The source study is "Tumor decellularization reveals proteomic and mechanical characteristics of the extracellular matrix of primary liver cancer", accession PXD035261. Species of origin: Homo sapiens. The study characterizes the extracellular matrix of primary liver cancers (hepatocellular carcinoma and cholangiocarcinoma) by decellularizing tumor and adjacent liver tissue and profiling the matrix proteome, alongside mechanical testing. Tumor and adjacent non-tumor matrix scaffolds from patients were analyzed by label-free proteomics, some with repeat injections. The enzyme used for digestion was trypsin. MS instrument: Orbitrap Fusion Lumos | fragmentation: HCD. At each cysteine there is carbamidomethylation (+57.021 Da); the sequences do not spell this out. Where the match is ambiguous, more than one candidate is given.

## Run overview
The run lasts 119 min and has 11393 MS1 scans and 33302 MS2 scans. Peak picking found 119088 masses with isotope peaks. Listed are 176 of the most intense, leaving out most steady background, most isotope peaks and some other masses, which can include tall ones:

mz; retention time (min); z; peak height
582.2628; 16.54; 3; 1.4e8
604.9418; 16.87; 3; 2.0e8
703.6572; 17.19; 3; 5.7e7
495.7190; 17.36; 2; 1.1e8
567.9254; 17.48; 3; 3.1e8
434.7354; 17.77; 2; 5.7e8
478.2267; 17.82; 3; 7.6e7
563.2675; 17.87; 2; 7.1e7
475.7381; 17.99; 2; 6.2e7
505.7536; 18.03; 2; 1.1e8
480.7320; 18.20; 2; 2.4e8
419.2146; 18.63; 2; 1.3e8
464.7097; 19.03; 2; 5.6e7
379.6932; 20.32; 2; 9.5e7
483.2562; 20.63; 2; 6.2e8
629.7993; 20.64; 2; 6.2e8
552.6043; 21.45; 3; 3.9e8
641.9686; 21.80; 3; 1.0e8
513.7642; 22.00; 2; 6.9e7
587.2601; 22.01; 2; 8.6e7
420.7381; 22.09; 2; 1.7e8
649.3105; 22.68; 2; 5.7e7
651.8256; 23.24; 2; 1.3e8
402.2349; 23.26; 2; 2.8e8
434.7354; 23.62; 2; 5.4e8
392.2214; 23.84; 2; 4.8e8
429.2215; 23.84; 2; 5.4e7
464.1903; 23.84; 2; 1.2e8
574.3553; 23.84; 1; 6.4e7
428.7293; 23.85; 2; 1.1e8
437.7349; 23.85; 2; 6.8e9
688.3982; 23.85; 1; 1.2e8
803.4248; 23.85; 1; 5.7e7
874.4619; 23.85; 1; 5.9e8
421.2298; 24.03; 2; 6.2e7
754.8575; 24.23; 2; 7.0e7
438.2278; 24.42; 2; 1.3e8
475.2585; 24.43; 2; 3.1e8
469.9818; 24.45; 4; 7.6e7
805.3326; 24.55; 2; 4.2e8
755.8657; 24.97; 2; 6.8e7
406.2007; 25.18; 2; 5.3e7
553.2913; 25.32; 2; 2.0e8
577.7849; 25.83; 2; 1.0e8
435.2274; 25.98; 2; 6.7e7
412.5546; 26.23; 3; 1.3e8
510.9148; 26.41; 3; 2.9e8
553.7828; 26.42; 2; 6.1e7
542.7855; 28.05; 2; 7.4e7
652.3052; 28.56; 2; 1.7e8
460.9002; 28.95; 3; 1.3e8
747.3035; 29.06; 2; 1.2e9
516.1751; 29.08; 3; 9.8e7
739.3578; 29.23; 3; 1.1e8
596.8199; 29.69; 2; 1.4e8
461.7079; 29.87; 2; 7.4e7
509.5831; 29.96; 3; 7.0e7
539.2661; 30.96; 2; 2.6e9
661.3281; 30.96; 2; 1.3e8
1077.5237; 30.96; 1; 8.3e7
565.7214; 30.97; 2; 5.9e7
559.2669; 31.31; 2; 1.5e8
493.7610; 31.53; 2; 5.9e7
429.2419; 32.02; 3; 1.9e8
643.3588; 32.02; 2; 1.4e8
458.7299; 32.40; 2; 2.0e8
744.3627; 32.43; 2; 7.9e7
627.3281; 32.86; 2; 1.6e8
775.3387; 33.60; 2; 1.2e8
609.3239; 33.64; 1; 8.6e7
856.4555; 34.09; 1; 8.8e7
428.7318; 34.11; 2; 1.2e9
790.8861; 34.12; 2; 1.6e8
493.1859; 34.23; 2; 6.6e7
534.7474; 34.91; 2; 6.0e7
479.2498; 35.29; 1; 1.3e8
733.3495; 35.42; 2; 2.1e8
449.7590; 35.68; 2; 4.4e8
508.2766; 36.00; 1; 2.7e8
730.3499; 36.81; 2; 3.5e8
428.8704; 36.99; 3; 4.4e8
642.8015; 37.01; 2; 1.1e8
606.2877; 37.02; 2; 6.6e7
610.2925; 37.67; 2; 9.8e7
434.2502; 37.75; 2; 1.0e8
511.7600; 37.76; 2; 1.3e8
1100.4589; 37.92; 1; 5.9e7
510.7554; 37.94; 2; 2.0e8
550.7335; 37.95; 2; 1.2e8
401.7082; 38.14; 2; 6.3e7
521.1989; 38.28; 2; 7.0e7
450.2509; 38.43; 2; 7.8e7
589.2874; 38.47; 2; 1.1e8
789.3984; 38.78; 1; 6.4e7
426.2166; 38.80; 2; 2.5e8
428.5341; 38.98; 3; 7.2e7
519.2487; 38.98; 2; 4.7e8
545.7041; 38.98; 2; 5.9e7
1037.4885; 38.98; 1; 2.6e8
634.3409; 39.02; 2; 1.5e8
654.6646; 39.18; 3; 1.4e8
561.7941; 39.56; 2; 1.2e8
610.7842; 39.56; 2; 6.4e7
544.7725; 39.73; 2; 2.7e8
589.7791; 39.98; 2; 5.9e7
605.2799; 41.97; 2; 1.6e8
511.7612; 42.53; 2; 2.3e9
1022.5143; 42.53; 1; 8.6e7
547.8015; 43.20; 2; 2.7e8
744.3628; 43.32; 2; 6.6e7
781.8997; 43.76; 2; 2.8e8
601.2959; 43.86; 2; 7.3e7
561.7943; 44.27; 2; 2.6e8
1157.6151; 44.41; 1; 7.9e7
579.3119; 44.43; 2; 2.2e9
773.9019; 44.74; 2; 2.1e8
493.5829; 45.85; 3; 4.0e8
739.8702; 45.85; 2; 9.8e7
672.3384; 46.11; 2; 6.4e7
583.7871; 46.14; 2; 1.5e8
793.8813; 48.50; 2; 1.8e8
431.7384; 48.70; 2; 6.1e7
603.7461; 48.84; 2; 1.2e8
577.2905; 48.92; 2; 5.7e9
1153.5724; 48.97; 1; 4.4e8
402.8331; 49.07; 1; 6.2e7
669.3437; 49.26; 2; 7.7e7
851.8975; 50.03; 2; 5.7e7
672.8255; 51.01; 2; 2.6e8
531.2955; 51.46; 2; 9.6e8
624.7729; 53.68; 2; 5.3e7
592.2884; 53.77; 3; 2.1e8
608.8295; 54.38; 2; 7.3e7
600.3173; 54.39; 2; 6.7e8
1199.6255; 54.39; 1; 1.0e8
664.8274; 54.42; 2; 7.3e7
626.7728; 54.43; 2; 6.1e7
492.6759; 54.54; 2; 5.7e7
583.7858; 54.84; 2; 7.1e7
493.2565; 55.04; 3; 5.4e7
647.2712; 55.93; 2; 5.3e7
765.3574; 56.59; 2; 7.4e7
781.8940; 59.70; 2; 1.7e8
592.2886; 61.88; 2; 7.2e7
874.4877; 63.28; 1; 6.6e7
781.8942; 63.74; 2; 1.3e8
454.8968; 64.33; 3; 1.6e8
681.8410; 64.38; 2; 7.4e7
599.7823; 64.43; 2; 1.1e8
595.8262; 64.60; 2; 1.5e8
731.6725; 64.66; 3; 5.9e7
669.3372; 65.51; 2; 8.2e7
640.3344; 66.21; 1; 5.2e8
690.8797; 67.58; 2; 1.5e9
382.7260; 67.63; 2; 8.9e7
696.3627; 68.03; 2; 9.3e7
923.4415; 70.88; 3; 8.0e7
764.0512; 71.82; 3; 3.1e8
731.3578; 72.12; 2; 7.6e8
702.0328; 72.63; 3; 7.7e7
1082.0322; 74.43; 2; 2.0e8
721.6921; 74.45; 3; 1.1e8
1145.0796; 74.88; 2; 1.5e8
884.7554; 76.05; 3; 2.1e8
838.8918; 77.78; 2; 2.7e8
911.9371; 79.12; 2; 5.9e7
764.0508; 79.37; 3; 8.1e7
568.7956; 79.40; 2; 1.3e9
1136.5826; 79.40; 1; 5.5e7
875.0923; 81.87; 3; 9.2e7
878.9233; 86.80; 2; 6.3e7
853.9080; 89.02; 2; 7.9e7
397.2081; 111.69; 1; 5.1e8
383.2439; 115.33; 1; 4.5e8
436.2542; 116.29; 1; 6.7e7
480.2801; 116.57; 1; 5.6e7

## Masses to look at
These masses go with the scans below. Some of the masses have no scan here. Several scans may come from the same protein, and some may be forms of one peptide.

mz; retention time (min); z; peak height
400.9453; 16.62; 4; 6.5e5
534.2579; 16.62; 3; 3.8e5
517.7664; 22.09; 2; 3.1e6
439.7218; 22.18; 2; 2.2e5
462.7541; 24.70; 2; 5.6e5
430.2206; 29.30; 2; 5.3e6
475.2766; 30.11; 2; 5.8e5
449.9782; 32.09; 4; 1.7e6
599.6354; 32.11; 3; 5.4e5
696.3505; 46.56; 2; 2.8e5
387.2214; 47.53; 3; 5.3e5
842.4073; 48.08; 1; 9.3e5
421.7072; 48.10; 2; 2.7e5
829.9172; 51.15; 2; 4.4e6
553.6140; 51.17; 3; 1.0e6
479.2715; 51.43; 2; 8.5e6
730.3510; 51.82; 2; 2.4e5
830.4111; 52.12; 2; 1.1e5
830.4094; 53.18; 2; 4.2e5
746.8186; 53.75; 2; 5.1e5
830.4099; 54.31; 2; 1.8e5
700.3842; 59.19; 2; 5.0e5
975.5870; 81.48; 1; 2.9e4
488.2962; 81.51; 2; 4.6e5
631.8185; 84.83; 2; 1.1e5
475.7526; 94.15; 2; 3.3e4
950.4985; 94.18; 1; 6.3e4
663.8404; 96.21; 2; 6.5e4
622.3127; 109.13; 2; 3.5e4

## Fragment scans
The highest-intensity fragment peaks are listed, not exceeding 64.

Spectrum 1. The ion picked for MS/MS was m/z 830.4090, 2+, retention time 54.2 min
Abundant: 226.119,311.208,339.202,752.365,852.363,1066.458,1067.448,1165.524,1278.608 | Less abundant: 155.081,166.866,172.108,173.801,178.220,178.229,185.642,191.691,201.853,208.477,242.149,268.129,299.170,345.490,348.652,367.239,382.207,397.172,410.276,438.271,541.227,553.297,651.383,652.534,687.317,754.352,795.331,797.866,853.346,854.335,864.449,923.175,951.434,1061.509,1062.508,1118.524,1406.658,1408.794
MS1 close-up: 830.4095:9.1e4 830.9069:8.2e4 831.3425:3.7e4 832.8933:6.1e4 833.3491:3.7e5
Peak assignments:
852.363 → y7
951.434 → y8
1066.458 → y9
1165.524 → y10
1278.608 → y11
1406.658 → y13
752.365 → y14 2+
382.207 → b5
155.081 → PG internal
226.119 → PGA internal
242.149 → GAI internal
339.202 → PGAI internal
438.271 → PGAIV internal
553.297 → PGAIVN[+0.9840] internal
What it could be:
1) GVPGAIVN[+0.9840]VSSQCSQR: 0.90

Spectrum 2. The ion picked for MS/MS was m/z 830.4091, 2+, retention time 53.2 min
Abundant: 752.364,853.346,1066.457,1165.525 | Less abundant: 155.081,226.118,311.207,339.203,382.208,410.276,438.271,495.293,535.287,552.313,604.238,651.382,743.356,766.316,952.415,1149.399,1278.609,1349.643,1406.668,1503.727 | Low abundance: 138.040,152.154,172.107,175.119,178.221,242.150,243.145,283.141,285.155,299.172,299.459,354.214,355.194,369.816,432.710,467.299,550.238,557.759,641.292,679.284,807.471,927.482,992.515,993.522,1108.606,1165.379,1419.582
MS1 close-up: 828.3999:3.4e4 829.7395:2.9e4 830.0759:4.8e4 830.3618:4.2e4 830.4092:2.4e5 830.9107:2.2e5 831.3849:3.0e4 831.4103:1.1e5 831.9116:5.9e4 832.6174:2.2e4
Same precursor as scan 1. A modification may sit on another residue here, which would move the fragments between the two sites. Recurring here: scan 1's b5, y9, y10, y11, y13 and y14 2+.
Peak assignments:
175.119 → y1
550.238 → y4
679.284 → y5
766.316 → y6
853.346 → y7
952.415 → y8
1066.457 → y9
1165.525 → y10
1278.609 → y11
1349.643 → y12
1406.668 → y13
1503.727 → y14
752.364 → y14 2+
382.208 → b5
495.293 → b6
807.471 → b9
743.356 → y14-H2O 2+
354.214 → a5
467.299 → a6
155.081 → PG internal
226.118 → PGA internal
242.150 → GAI internal
339.203 → PGAI internal
438.271 → PGAIV internal
552.313 → PGAIVN internal
What it could be:
1) GVPGAIVNVSSQ[+0.9840]CSQR: 0.95
2) GVPGAIVNVSSQCSQ[+0.9840]R: 0.05

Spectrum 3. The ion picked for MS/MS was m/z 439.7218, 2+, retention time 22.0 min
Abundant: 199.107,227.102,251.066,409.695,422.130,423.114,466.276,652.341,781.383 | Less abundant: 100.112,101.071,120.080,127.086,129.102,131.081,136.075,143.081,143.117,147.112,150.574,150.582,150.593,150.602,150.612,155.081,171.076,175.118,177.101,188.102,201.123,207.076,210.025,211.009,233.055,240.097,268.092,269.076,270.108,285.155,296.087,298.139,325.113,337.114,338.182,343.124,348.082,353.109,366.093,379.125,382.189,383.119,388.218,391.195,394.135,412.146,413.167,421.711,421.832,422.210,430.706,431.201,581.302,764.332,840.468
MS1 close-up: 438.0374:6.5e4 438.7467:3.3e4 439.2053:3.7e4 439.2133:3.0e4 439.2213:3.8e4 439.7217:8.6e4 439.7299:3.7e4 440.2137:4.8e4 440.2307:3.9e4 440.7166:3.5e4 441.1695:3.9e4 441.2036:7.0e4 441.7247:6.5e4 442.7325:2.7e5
Peak assignments:
175.118 → y1
338.182 → y2
466.276 → y3
581.302 → y4
652.341 → y5
781.383 → y6
391.195 → y6 2+
227.102 → b2
298.139 → b3
413.167 → b4
382.189 → y6-H2O 2+
199.107 → a2
136.075 → imm(Y)
What it could be:
1) PEADKYR: 0.99

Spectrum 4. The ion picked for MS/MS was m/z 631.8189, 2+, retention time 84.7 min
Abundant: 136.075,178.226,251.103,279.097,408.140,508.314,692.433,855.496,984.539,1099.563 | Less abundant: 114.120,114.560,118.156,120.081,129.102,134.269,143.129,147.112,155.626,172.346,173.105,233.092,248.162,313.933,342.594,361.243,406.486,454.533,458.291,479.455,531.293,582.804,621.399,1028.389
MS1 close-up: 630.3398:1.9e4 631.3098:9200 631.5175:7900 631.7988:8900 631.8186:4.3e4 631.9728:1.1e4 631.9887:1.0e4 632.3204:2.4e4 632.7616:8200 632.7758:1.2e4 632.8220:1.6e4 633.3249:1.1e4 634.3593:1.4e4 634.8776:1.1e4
Peak assignments:
147.112 → y1
248.162 → y2
361.243 → y3
508.314 → y4
621.399 → y5
692.433 → y6
855.496 → y7
984.539 → y8
1099.563 → y9
279.097 → b2
408.140 → b3
129.102 → y1-H2O
251.103 → a2
120.081 → imm(F)
136.075 → imm(Y)
What it could be:
1) YDEYAIFLTK: 0.99

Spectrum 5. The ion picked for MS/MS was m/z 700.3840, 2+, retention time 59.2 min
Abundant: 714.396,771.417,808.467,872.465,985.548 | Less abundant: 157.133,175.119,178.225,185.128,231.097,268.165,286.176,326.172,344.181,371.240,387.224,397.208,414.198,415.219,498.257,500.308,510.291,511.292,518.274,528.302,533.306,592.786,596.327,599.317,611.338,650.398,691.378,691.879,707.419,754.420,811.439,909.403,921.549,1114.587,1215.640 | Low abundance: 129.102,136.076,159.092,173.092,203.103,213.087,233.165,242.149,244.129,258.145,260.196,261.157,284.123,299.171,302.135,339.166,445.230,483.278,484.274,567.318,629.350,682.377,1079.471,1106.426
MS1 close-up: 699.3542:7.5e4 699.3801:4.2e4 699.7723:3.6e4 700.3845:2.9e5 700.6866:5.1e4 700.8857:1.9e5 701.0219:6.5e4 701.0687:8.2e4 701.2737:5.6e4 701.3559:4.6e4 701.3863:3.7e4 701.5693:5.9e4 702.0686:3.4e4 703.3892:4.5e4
Peak assignments:
175.119 → y1
371.240 → y3
518.274 → y4
714.396 → y6
771.417 → y7
872.465 → y8
985.548 → y9
1114.587 → y10
1215.640 → y11
185.128 → b2
286.176 → b3
415.219 → b4
528.302 → b5
629.350 → b6
650.398 → y6-CH4SO
707.419 → y7-CH4SO
808.467 → y8-CH4SO
921.549 → y9-CH4SO
484.274 → y9-H2O 2+
599.317 → y11-H2O 2+
268.165 → b3-H2O
397.208 → b4-H2O
510.291 → b5-H2O
611.338 → b6-H2O
157.133 → a2
387.224 → a4
500.308 → a5
691.378 → prec-H2O 2+
173.092 → AT internal
203.103 → TQ[+0.9840]-CO internal
213.087 → TQ[+0.9840]-H2O internal
231.097 → TQ[+0.9840] internal
284.123 → ATQ[+0.9840]-H2O internal
302.135 → ATQ[+0.9840] internal
326.172 → TQ[+0.9840]L-H2O internal
344.181 → TQ[+0.9840]L internal
445.230 → TQ[+0.9840]LT internal
691.879 → prec-H2O 2+ M+1
What it could be:
1) LATQ[+0.9840]LTGPVM[+15.9949]PVR: 0.95

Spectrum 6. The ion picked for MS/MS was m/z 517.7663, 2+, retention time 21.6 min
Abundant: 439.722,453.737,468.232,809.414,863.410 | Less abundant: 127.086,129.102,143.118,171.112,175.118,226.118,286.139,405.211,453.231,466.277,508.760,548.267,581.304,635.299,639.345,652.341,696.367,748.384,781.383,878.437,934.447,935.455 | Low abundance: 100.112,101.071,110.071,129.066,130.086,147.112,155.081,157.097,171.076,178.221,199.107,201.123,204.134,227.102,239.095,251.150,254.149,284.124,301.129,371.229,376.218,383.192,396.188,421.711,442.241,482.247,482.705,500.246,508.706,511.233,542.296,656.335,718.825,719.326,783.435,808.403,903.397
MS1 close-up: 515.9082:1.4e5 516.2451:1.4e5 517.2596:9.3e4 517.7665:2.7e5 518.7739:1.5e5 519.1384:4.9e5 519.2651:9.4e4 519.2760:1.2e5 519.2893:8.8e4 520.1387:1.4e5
Compared with scan 3, this peptide measures about 156.09 Da heavier. The peaks in common include scan 3's y1, y3, y4, y5 and y6. Shifted by that mass: that scan's b2 to 383.192 (b4 here).
Peak assignments:
175.118 → y1
466.277 → y3
581.304 → y4
652.341 → y5
781.383 → y6
878.437 → y7
439.722 → y7 2+
935.455 → y8
468.232 → y8 2+
157.097 → b2
254.149 → b3
383.192 → b4
129.102 → a2
508.760 → prec-H2O 2+
127.086 → GP-CO internal
155.081 → GP internal
199.107 → PE-CO internal
227.102 → PE internal
284.124 → GPE internal
What it could be:
1) VGPEADKYR: 0.99

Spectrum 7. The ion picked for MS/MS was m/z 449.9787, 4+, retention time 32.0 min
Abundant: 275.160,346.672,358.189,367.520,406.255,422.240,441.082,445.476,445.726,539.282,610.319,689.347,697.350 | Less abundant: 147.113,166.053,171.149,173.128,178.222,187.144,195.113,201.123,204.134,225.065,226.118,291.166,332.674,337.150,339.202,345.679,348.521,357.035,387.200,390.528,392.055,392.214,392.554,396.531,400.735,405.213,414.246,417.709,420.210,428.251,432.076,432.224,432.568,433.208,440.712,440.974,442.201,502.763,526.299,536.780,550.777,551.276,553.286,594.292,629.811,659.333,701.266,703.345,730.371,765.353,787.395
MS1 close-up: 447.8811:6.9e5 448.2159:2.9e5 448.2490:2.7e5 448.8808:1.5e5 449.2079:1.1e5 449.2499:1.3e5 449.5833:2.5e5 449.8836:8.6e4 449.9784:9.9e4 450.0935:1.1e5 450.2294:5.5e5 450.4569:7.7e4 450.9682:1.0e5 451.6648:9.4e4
Peak assignments:
147.113 → y1
204.134 → y2
291.166 → y3
392.214 → y4
539.282 → y5
610.319 → y6
697.350 → y7
417.709 → y8 2+
502.763 → y10 2+
553.286 → y11 2+
414.246 → b3
346.672 → b5 2+
550.777 → b9 2+
367.520 → b9 3+
594.292 → b10 2+
396.531 → b10 3+
629.811 → b11 2+
420.210 → b11 3+
703.345 → b12 2+
445.476 → prec-H2O 4+
445.726 → prec-NH3 4+
551.276 → b9 2+ M+1
What it could be:
1) RKEYDTLGHSAFTSGK: 0.99

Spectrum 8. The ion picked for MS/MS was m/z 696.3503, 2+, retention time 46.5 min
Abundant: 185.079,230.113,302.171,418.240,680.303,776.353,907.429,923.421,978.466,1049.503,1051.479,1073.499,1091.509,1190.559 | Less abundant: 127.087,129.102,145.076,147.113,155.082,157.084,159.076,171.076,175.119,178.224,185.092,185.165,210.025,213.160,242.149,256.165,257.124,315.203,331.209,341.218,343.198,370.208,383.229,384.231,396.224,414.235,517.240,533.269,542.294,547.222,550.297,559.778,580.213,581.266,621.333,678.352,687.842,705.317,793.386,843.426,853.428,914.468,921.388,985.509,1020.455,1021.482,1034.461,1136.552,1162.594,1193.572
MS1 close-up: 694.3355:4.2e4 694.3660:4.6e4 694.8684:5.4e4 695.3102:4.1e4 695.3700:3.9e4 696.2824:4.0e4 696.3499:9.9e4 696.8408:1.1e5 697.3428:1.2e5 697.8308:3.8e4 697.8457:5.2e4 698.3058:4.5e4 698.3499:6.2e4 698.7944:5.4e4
Peak assignments:
175.119 → y1
331.209 → y3
418.240 → y4
533.269 → y5
680.303 → y6
793.386 → y7
907.429 → y8
978.466 → y9
1049.503 → y10
1162.594 → y11
159.076 → b2
230.113 → b3
343.198 → b4
414.235 → b5
843.426 → y8-CH4SO
914.468 → y9-CH4SO
985.509 → y10-CH4SO
396.224 → b5-H2O
315.203 → a4
687.842 → prec-NH3 2+
256.165 → AAL internal
257.124 → AAN internal
370.208 → LAAN internal
What it could be:
1) SAALAANLM[+15.9949]N[+0.9840]SGVR: 0.99

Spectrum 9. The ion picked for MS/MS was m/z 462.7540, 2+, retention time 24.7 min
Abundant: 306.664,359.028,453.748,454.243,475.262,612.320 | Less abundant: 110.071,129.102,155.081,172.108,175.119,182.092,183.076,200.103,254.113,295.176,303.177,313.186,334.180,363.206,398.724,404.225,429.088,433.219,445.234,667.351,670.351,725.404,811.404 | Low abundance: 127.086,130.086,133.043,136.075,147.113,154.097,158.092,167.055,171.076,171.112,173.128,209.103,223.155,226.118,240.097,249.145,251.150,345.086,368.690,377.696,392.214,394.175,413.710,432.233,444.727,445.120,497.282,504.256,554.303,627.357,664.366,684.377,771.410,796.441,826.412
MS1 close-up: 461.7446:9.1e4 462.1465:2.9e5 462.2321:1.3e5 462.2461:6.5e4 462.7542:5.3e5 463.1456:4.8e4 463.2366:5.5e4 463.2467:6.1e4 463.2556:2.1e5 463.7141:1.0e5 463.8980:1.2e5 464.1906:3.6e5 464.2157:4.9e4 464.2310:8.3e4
Peak assignments:
175.119 → y1
303.177 → y3
404.225 → y4
475.262 → y5
612.320 → y6
306.664 → y6 2+
725.404 → y7
363.206 → y7 2+
796.441 → y8
398.724 → y8 2+
200.103 → b2
313.186 → b3
158.092 → y1-NH3
182.092 → b2-H2O
183.076 → b2-NH3
295.176 → b3-H2O
432.233 → b4-H2O
433.219 → b4-NH3
504.256 → b5-NH3
172.108 → a2
453.748 → prec-H2O 2+
454.243 → prec-NH3 2+
209.103 → HA internal
223.155 → LH-CO internal
251.150 → LH internal
110.071 → imm(H)
What it could be:
1) QALHATGAR: 0.99

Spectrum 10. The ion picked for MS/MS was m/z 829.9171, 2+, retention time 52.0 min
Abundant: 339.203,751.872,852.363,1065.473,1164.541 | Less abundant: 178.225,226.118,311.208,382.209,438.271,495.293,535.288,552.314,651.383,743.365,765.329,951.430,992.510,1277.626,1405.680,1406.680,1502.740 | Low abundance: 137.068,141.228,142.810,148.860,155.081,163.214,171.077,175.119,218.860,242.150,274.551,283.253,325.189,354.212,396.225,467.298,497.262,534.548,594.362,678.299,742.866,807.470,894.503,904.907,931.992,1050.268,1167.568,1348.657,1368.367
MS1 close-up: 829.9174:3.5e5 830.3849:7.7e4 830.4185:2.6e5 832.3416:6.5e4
Compared with scan 1, the neutral mass is about 0.98 Da lighter. Shared peaks include that scan's b5, y7 and y8. Shifted by that mass, divided by the ion's charge: scan 1's y9 to 1065.473, y10 to 1164.541, y11 to 1277.626, y13 to 1405.680, y14 2+ to 751.872.
Peak assignments:
175.119 → y1
678.299 → y5
765.329 → y6
852.363 → y7
951.430 → y8
1065.473 → y9
1164.541 → y10
1277.626 → y11
1348.657 → y12
1405.680 → y13
1502.740 → y14
751.872 → y14 2+
382.209 → b5
495.293 → b6
594.362 → b7
807.470 → b9
894.503 → b10
742.866 → y14-H2O 2+
743.365 → y14-NH3 2+
354.212 → a5
467.298 → a6
155.081 → PG internal
226.118 → PGA internal
242.150 → GAI internal
325.189 → VPGA internal
339.203 → PGAI internal
438.271 → PGAIV internal
552.314 → PGAIVN internal
1406.680 → y13 M+1
What it could be:
1) GVPGAIVNVSSQCSQR: 0.99

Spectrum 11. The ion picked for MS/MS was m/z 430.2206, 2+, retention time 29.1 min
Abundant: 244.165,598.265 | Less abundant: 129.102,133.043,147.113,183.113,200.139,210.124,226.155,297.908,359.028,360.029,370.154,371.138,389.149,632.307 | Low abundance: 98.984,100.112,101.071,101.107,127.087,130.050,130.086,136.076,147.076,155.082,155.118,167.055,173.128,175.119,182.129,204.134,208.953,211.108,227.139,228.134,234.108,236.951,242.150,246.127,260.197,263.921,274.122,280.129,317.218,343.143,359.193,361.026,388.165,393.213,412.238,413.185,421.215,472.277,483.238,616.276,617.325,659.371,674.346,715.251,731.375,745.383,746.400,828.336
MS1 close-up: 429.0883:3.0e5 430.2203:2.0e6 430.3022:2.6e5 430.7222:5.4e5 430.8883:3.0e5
Peak assignments:
147.113 → y1
244.165 → y2
359.193 → y3
472.277 → y4
632.307 → y5
731.375 → y6
228.134 → b2
388.165 → b3
616.276 → b5
129.102 → y1-H2O
130.086 → y1-NH3
226.155 → y2-H2O
227.139 → y2-NH3
210.124 → b2-H2O
211.108 → b2-NH3
370.154 → b3-H2O
371.138 → b3-NH3
483.238 → b4-H2O
598.265 → b5-H2O
101.071 → a1
200.139 → a2
421.215 → prec-H2O 2+
246.127 → CI-CO internal
274.122 → CI internal
389.149 → CID internal
101.107 → imm(K)
133.043 → imm(C(cam))
What it could be:
1) QVCIDPK: 0.99

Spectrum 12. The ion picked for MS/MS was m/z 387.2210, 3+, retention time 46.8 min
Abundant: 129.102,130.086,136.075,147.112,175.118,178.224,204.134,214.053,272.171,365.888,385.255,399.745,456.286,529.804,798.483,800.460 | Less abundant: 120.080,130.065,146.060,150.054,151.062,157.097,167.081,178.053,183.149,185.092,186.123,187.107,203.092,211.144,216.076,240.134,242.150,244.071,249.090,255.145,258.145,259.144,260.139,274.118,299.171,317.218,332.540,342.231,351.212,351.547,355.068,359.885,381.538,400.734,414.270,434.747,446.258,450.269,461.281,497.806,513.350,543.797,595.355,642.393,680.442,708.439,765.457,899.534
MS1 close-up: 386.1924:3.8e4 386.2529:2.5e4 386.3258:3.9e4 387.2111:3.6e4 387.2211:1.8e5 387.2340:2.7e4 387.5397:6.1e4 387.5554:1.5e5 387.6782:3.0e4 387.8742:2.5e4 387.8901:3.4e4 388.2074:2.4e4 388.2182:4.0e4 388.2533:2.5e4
Peak assignments:
147.112 → y1
204.134 → y2
317.218 → y3
414.270 → y4
342.231 → y6 2+
798.483 → y7
399.745 → y7 2+
456.286 → y8 2+
529.804 → y9 2+
249.090 → b2
129.102 → y1-H2O
130.086 → y1-NH3
186.123 → y2-H2O
187.107 → y2-NH3
497.806 → y9-CH4SO 2+
185.092 → b2-CH4SO
365.888 → prec-CH4SO 3+
What it could be:
1) TM[+15.9949]LN[+0.9840]RIPLGK: 0.99

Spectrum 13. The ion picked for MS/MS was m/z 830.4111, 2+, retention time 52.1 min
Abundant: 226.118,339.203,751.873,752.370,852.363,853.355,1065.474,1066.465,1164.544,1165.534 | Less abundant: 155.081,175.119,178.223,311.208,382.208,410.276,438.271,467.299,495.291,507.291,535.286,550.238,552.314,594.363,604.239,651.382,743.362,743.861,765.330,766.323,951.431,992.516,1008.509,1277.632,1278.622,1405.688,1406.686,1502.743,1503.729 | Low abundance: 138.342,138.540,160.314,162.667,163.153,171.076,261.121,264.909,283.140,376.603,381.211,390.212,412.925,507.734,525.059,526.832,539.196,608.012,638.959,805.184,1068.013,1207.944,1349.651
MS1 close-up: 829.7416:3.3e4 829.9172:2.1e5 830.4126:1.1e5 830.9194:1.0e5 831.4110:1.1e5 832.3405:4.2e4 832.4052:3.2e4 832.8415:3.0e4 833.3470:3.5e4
The same precursor as scan 2. A modification may sit on another residue here, which would move the fragments between the two sites. Recurring here: that scan's y4, y9, y10, y11, y12, y13, y14 and y14 2+.
Peak assignments:
175.119 → y1
390.212 → y3
550.238 → y4
765.330 → y6
852.363 → y7
951.431 → y8
1066.465 → y9
1165.534 → y10
1278.622 → y11
1349.651 → y12
1406.686 → y13
1503.729 → y14
752.370 → y14 2+
382.208 → b5
495.291 → b6
594.363 → b7
743.362 → y14-H2O 2+
743.861 → y14-NH3 2+
467.299 → a6
155.081 → PG internal
226.118 → PGA internal
339.203 → PGAI internal
438.271 → PGAIV internal
What it could be:
1) GVPGAIVN[+0.9840]VSSQCSQR: 0.98

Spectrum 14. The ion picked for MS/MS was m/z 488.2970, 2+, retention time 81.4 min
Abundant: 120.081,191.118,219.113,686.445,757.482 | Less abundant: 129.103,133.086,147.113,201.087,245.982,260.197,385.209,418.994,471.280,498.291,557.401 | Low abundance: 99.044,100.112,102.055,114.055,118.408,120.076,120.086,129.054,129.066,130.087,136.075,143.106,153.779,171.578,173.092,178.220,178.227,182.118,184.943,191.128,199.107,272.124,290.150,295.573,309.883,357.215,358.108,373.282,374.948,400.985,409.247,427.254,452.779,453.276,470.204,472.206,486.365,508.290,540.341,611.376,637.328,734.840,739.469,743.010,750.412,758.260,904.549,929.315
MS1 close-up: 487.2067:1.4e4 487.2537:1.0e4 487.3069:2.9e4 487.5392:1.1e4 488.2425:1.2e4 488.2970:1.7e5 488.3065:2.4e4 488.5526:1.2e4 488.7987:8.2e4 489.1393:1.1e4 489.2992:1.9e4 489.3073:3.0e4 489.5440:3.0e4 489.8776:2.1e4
Peak assignments:
147.113 → y1
260.197 → y2
373.282 → y3
486.365 → y4
557.401 → y5
686.445 → y6
757.482 → y7
904.549 → y8
452.779 → y8 2+
219.113 → b2
290.150 → b3
129.103 → y1-H2O
130.087 → y1-NH3
739.469 → y7-H2O
191.118 → a2
173.092 → AE-CO internal
201.087 → AE internal
272.124 → AEA internal
385.209 → AEAL internal
427.254 → EALL internal
102.055 → imm(E)
120.081 → imm(F)
What it could be:
1) AFAEALLLK: 0.99

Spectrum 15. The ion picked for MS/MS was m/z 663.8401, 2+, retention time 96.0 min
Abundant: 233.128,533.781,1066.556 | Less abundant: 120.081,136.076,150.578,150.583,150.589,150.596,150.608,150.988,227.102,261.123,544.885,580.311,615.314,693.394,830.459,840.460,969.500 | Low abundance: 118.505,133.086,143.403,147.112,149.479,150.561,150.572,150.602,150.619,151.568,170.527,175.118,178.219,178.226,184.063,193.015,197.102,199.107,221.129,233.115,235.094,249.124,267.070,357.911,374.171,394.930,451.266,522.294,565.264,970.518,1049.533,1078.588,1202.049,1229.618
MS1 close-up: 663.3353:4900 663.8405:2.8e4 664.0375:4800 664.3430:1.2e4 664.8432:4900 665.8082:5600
Peak assignments:
175.118 → y1
451.266 → y3
580.311 → y4
693.394 → y5
840.460 → y6
969.500 → y7
1066.556 → y8
533.781 → y8 2+
1229.618 → y9
615.314 → y9 2+
261.123 → b2
1049.533 → y8-NH3
233.128 → a2
199.107 → PE-CO internal
227.102 → PE internal
374.171 → PEF internal
120.081 → imm(F)
136.076 → imm(Y)
What it could be:
1) PYPEFLELYR: 0.99

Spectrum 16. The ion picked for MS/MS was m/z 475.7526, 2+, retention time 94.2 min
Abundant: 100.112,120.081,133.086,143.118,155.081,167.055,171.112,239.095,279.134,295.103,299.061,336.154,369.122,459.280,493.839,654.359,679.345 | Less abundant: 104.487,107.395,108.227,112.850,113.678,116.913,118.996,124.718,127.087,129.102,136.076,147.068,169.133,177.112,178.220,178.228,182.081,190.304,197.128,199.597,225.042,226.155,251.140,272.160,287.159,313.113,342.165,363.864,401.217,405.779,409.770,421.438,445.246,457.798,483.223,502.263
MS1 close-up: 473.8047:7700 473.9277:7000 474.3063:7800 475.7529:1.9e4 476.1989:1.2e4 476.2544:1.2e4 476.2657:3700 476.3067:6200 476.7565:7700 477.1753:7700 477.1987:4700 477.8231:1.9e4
Peak assignments:
182.081 → y1
279.134 → y2
336.154 → y3
483.223 → y4
679.345 → y6
171.112 → b2
272.160 → b3
654.359 → b7-H2O
143.118 → a2
401.217 → PVFG internal
445.246 → TPVF internal
120.081 → imm(F)
136.076 → imm(Y)
What it could be:
1) GLTPVFGPY: 0.99

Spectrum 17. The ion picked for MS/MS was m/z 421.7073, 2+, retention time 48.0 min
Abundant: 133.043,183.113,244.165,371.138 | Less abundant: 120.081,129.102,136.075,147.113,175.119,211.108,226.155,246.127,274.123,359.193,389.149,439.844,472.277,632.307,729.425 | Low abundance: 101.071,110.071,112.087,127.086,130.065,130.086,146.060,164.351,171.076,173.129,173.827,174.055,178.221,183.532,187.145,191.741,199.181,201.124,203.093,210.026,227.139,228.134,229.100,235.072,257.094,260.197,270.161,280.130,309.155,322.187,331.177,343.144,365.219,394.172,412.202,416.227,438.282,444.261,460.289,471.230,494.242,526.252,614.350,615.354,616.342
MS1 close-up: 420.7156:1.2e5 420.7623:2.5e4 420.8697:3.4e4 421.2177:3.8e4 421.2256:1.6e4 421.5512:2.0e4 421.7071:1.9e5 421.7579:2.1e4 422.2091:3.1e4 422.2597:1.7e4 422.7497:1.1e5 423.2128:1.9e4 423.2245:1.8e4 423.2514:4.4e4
Compared with scan 11, the neutral mass is about 17.03 Da lighter. Recurring here: scan 11's y1, y2, y3, y4 and y5. Moved by the same mass: scan 11's b2 to 211.108, b3 to 371.138.
Peak assignments:
147.113 → y1
244.165 → y2
359.193 → y3
472.277 → y4
632.307 → y5
211.108 → b2
371.138 → b3
129.102 → y1-H2O
130.086 → y1-NH3
226.155 → y2-H2O
227.139 → y2-NH3
183.113 → a2
343.144 → a3
246.127 → CI-CO internal
274.123 → CI internal
389.149 → CID internal
101.071 → imm(Q)
133.043 → imm(C(cam))
What it could be:
1) [-17.0265]-QVCIDPK: 0.99

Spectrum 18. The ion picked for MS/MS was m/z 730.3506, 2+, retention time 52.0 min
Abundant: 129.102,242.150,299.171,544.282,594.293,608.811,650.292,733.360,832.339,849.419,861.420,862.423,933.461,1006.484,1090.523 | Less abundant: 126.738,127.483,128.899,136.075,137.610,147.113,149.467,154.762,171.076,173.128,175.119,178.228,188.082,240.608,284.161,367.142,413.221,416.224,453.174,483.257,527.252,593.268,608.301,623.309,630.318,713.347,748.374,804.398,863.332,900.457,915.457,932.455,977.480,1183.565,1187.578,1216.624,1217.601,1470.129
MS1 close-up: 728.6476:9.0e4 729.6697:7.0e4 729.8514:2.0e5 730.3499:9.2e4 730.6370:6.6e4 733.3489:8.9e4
Peak assignments: no assignments
What it could be: unidentified

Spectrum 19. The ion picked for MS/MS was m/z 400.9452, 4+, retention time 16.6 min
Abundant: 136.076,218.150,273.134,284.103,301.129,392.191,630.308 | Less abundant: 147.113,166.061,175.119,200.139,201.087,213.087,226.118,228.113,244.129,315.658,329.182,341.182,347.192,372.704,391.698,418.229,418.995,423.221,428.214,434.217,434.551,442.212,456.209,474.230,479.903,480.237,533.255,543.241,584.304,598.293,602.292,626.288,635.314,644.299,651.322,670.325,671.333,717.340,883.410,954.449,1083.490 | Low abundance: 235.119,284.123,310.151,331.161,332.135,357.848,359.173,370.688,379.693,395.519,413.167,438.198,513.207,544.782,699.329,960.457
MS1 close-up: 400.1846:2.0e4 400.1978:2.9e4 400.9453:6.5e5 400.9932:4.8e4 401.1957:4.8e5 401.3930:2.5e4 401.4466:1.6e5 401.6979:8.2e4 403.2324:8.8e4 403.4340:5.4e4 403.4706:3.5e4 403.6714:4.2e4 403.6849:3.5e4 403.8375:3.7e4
Peak assignments:
147.113 → y1
218.150 → y2
347.192 → y3
418.229 → y4
533.255 → y5
630.308 → y6
315.658 → y6 2+
717.340 → y7
359.173 → y7 2+
423.221 → y8 2+
960.457 → y9
544.782 → y10 2+
602.292 → y11 2+
434.217 → y12 3+
479.903 → y13 3+
301.129 → b2
513.207 → b4
200.139 → y2-H2O
329.182 → y3-H2O
699.329 → y7-H2O
273.134 → a2
201.087 → AE internal
213.087 → PD internal
235.119 → HP internal
244.129 → DK internal
284.123 → PDA internal
331.161 → N[+0.9840]KS internal
341.182 → PDK internal
413.167 → PDAE internal
428.214 → N[+0.9840]KSP internal
456.209 → PDKN[+0.9840] internal
584.304 → PDKN[+0.9840]K internal
671.333 → PDKN[+0.9840]KS internal
136.076 → imm(Y)
434.551 → y12 3+ M+1
480.237 → y13 3+ M+1
What it could be:
1) YHPDKN[+0.9840]KSPDAEAK: 0.98

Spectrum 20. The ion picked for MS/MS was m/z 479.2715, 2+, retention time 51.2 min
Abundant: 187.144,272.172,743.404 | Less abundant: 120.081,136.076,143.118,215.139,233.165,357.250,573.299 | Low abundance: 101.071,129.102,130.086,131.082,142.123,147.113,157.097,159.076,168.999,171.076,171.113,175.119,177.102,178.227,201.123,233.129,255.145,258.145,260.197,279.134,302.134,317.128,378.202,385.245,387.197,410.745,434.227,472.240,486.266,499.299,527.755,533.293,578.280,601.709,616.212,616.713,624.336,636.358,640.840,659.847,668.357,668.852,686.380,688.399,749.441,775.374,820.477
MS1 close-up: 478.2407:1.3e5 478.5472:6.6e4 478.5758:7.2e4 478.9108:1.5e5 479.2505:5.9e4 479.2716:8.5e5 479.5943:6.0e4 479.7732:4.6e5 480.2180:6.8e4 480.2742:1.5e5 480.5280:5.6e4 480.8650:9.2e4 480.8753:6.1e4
Peak assignments:
175.119 → y1
272.172 → y2
387.197 → y3
486.266 → y4
573.299 → y5
743.404 → y7
215.139 → b2
385.245 → b4
255.145 → y2-NH3
668.357 → b7-H2O
187.144 → a2
357.250 → a4
143.118 → IG-CO internal
171.113 → IG internal
201.123 → IS internal
258.145 → GIS internal
302.134 → SVD internal
What it could be:
1) TIGISVDPR: 0.99
Looks chimeric with: VGSSGDIALHINPR/3 at m/z 479.26, with b2 157.097, y4 499.299, y5 636.358, y6 749.441, y7 820.477

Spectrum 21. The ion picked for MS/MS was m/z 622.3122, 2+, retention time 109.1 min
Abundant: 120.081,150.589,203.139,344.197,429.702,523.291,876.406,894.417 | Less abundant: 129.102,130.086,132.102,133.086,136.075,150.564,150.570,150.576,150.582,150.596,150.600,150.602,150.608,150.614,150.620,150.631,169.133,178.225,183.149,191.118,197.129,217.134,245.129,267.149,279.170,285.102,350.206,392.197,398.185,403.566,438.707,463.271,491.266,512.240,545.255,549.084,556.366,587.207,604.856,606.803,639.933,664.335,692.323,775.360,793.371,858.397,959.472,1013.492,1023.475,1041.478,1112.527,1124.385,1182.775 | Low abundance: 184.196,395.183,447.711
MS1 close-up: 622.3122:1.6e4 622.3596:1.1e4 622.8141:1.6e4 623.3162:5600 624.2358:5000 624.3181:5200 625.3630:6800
Peak assignments:
132.102 → y1
203.139 → y2
350.206 → y3
285.102 → b2
398.185 → b3
545.255 → b4
692.323 → b5
793.371 → b6
894.417 → b7
447.711 → b7 2+
1041.478 → b8
1112.527 → b9
775.360 → b6-H2O
876.406 → b7-H2O
438.707 → b7-H2O 2+
1023.475 → b8-H2O
512.240 → b8-H2O 2+
1013.492 → a8
120.081 → imm(F)
What it could be:
1) M[+15.9949]HIFFTTFAL: 0.99

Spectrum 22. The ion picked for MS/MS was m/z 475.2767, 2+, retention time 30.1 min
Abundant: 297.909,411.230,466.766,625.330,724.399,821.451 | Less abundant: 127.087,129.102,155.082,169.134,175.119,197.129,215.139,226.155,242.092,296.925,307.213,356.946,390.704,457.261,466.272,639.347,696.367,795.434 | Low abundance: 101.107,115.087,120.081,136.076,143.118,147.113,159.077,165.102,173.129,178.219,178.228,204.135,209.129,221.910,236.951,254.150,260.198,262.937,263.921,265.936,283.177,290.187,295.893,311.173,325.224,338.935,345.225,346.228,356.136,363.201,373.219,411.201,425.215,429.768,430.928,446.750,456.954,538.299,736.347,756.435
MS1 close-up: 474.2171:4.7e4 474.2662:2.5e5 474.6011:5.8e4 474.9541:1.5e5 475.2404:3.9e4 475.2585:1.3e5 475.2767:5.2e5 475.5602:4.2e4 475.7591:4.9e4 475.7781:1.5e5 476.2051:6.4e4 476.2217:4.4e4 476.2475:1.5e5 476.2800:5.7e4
Peak assignments:
175.119 → y1
425.215 → y3
538.299 → y4
625.330 → y5
724.399 → y6
821.451 → y7
411.230 → y7 2+
226.155 → b2
325.224 → b3
209.129 → b2-NH3
307.213 → b3-H2O
101.107 → a1
466.272 → prec-H2O 2+
466.766 → prec-NH3 2+
169.134 → PV-CO internal
197.129 → PV internal
136.076 → imm(Y)
What it could be:
1) KPVSLSYR: 0.95

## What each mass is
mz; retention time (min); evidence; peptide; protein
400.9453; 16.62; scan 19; YHPDKN[+0.9840]KSPDAEAK; DNAJB9
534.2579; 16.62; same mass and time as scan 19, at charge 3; YHPDKN[+0.9840]KSPDAEAK; DNAJB9
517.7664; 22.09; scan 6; VGPEADKYR; FGG
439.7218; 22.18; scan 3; PEADKYR; FGG
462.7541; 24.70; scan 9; QALHATGAR; DCXR
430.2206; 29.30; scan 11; QVCIDPK; CXCL12
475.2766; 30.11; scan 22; KPVSLSYR; CXCL12
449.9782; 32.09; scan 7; RKEYDTLGHSAFTSGK; DNAJB9
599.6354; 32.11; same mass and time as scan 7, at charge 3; RKEYDTLGHSAFTSGK; DNAJB9
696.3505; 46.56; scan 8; SAALAANLM[+15.9949]N[+0.9840]SGVR; HPGD
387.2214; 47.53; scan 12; TM[+15.9949]LN[+0.9840]RIPLGK; DCXR
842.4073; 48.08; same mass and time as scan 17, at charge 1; [-17.0265]-QVCIDPK; CXCL12
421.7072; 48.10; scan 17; [-17.0265]-QVCIDPK; CXCL12
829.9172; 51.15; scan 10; GVPGAIVNVSSQCSQR; DCXR
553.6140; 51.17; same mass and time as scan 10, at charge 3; GVPGAIVNVSSQCSQR; DCXR
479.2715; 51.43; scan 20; TIGISVDPR; RPL13
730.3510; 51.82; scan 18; no label; -
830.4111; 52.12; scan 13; GVPGAIVN[+0.9840]VSSQCSQR; DCXR
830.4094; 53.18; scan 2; GVPGAIVNVSSQ[+0.9840]CSQR (site uncertain); DCXR
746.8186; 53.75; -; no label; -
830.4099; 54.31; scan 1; GVPGAIVN[+0.9840]VSSQCSQR; DCXR
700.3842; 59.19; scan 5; LATQ[+0.9840]LTGPVM[+15.9949]PVR; RPL13
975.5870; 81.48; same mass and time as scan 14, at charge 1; AFAEALLLK; HPGD
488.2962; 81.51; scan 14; AFAEALLLK; HPGD
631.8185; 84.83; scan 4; YDEYAIFLTK; AMBP
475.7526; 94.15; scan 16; GLTPVFGPY; MEST
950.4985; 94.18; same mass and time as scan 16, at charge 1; GLTPVFGPY; MEST
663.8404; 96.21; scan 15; PYPEFLELYR; MEST
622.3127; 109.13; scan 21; M[+15.9949]HIFFTTFAL; FBLN2

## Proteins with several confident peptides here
- Scans 1, 2, 9, 10, 12 and 13: 3 peptides of L-xylulose reductase (DCXR, Q7Z4W1). These scans cover residues 25-33, 126-141 and 199-208 of its 244 residues.
- Scans 3 and 6: 2 peptides of Fibrinogen gamma chain (FGG, P02679). These scans cover residues 293-301 of its 453 residues.
- Scans 5 and 20: 2 peptides of Large ribosomal subunit protein eL13 (RPL13, P26373). These scans cover residues 93-101 and 146-158 of its 211 residues.
- Scans 7 and 19: 2 peptides of DnaJ homolog subfamily B member 9 (DNAJB9, Q9UBS3). These scans cover residues 53-66 and 83-98 of its 223 residues.
- Scans 8 and 14: 2 peptides of 15-hydroxyprostaglandin dehydrogenase [NAD(+)] (HPGD, P15428). These scans cover residues 20-28 and 164-177 of its 266 residues.
- Scans 11, 17 and 22: 2 peptides of Stromal cell-derived factor 1 (CXCL12, P48061). These scans cover residues 22-29 and 69-75 of its 93 residues.
- Scans 15 and 16: 2 peptides of Mesoderm-specific transcript homolog protein (MEST, Q5EB52). These scans cover residues 216-224 and 288-297 of its 335 residues.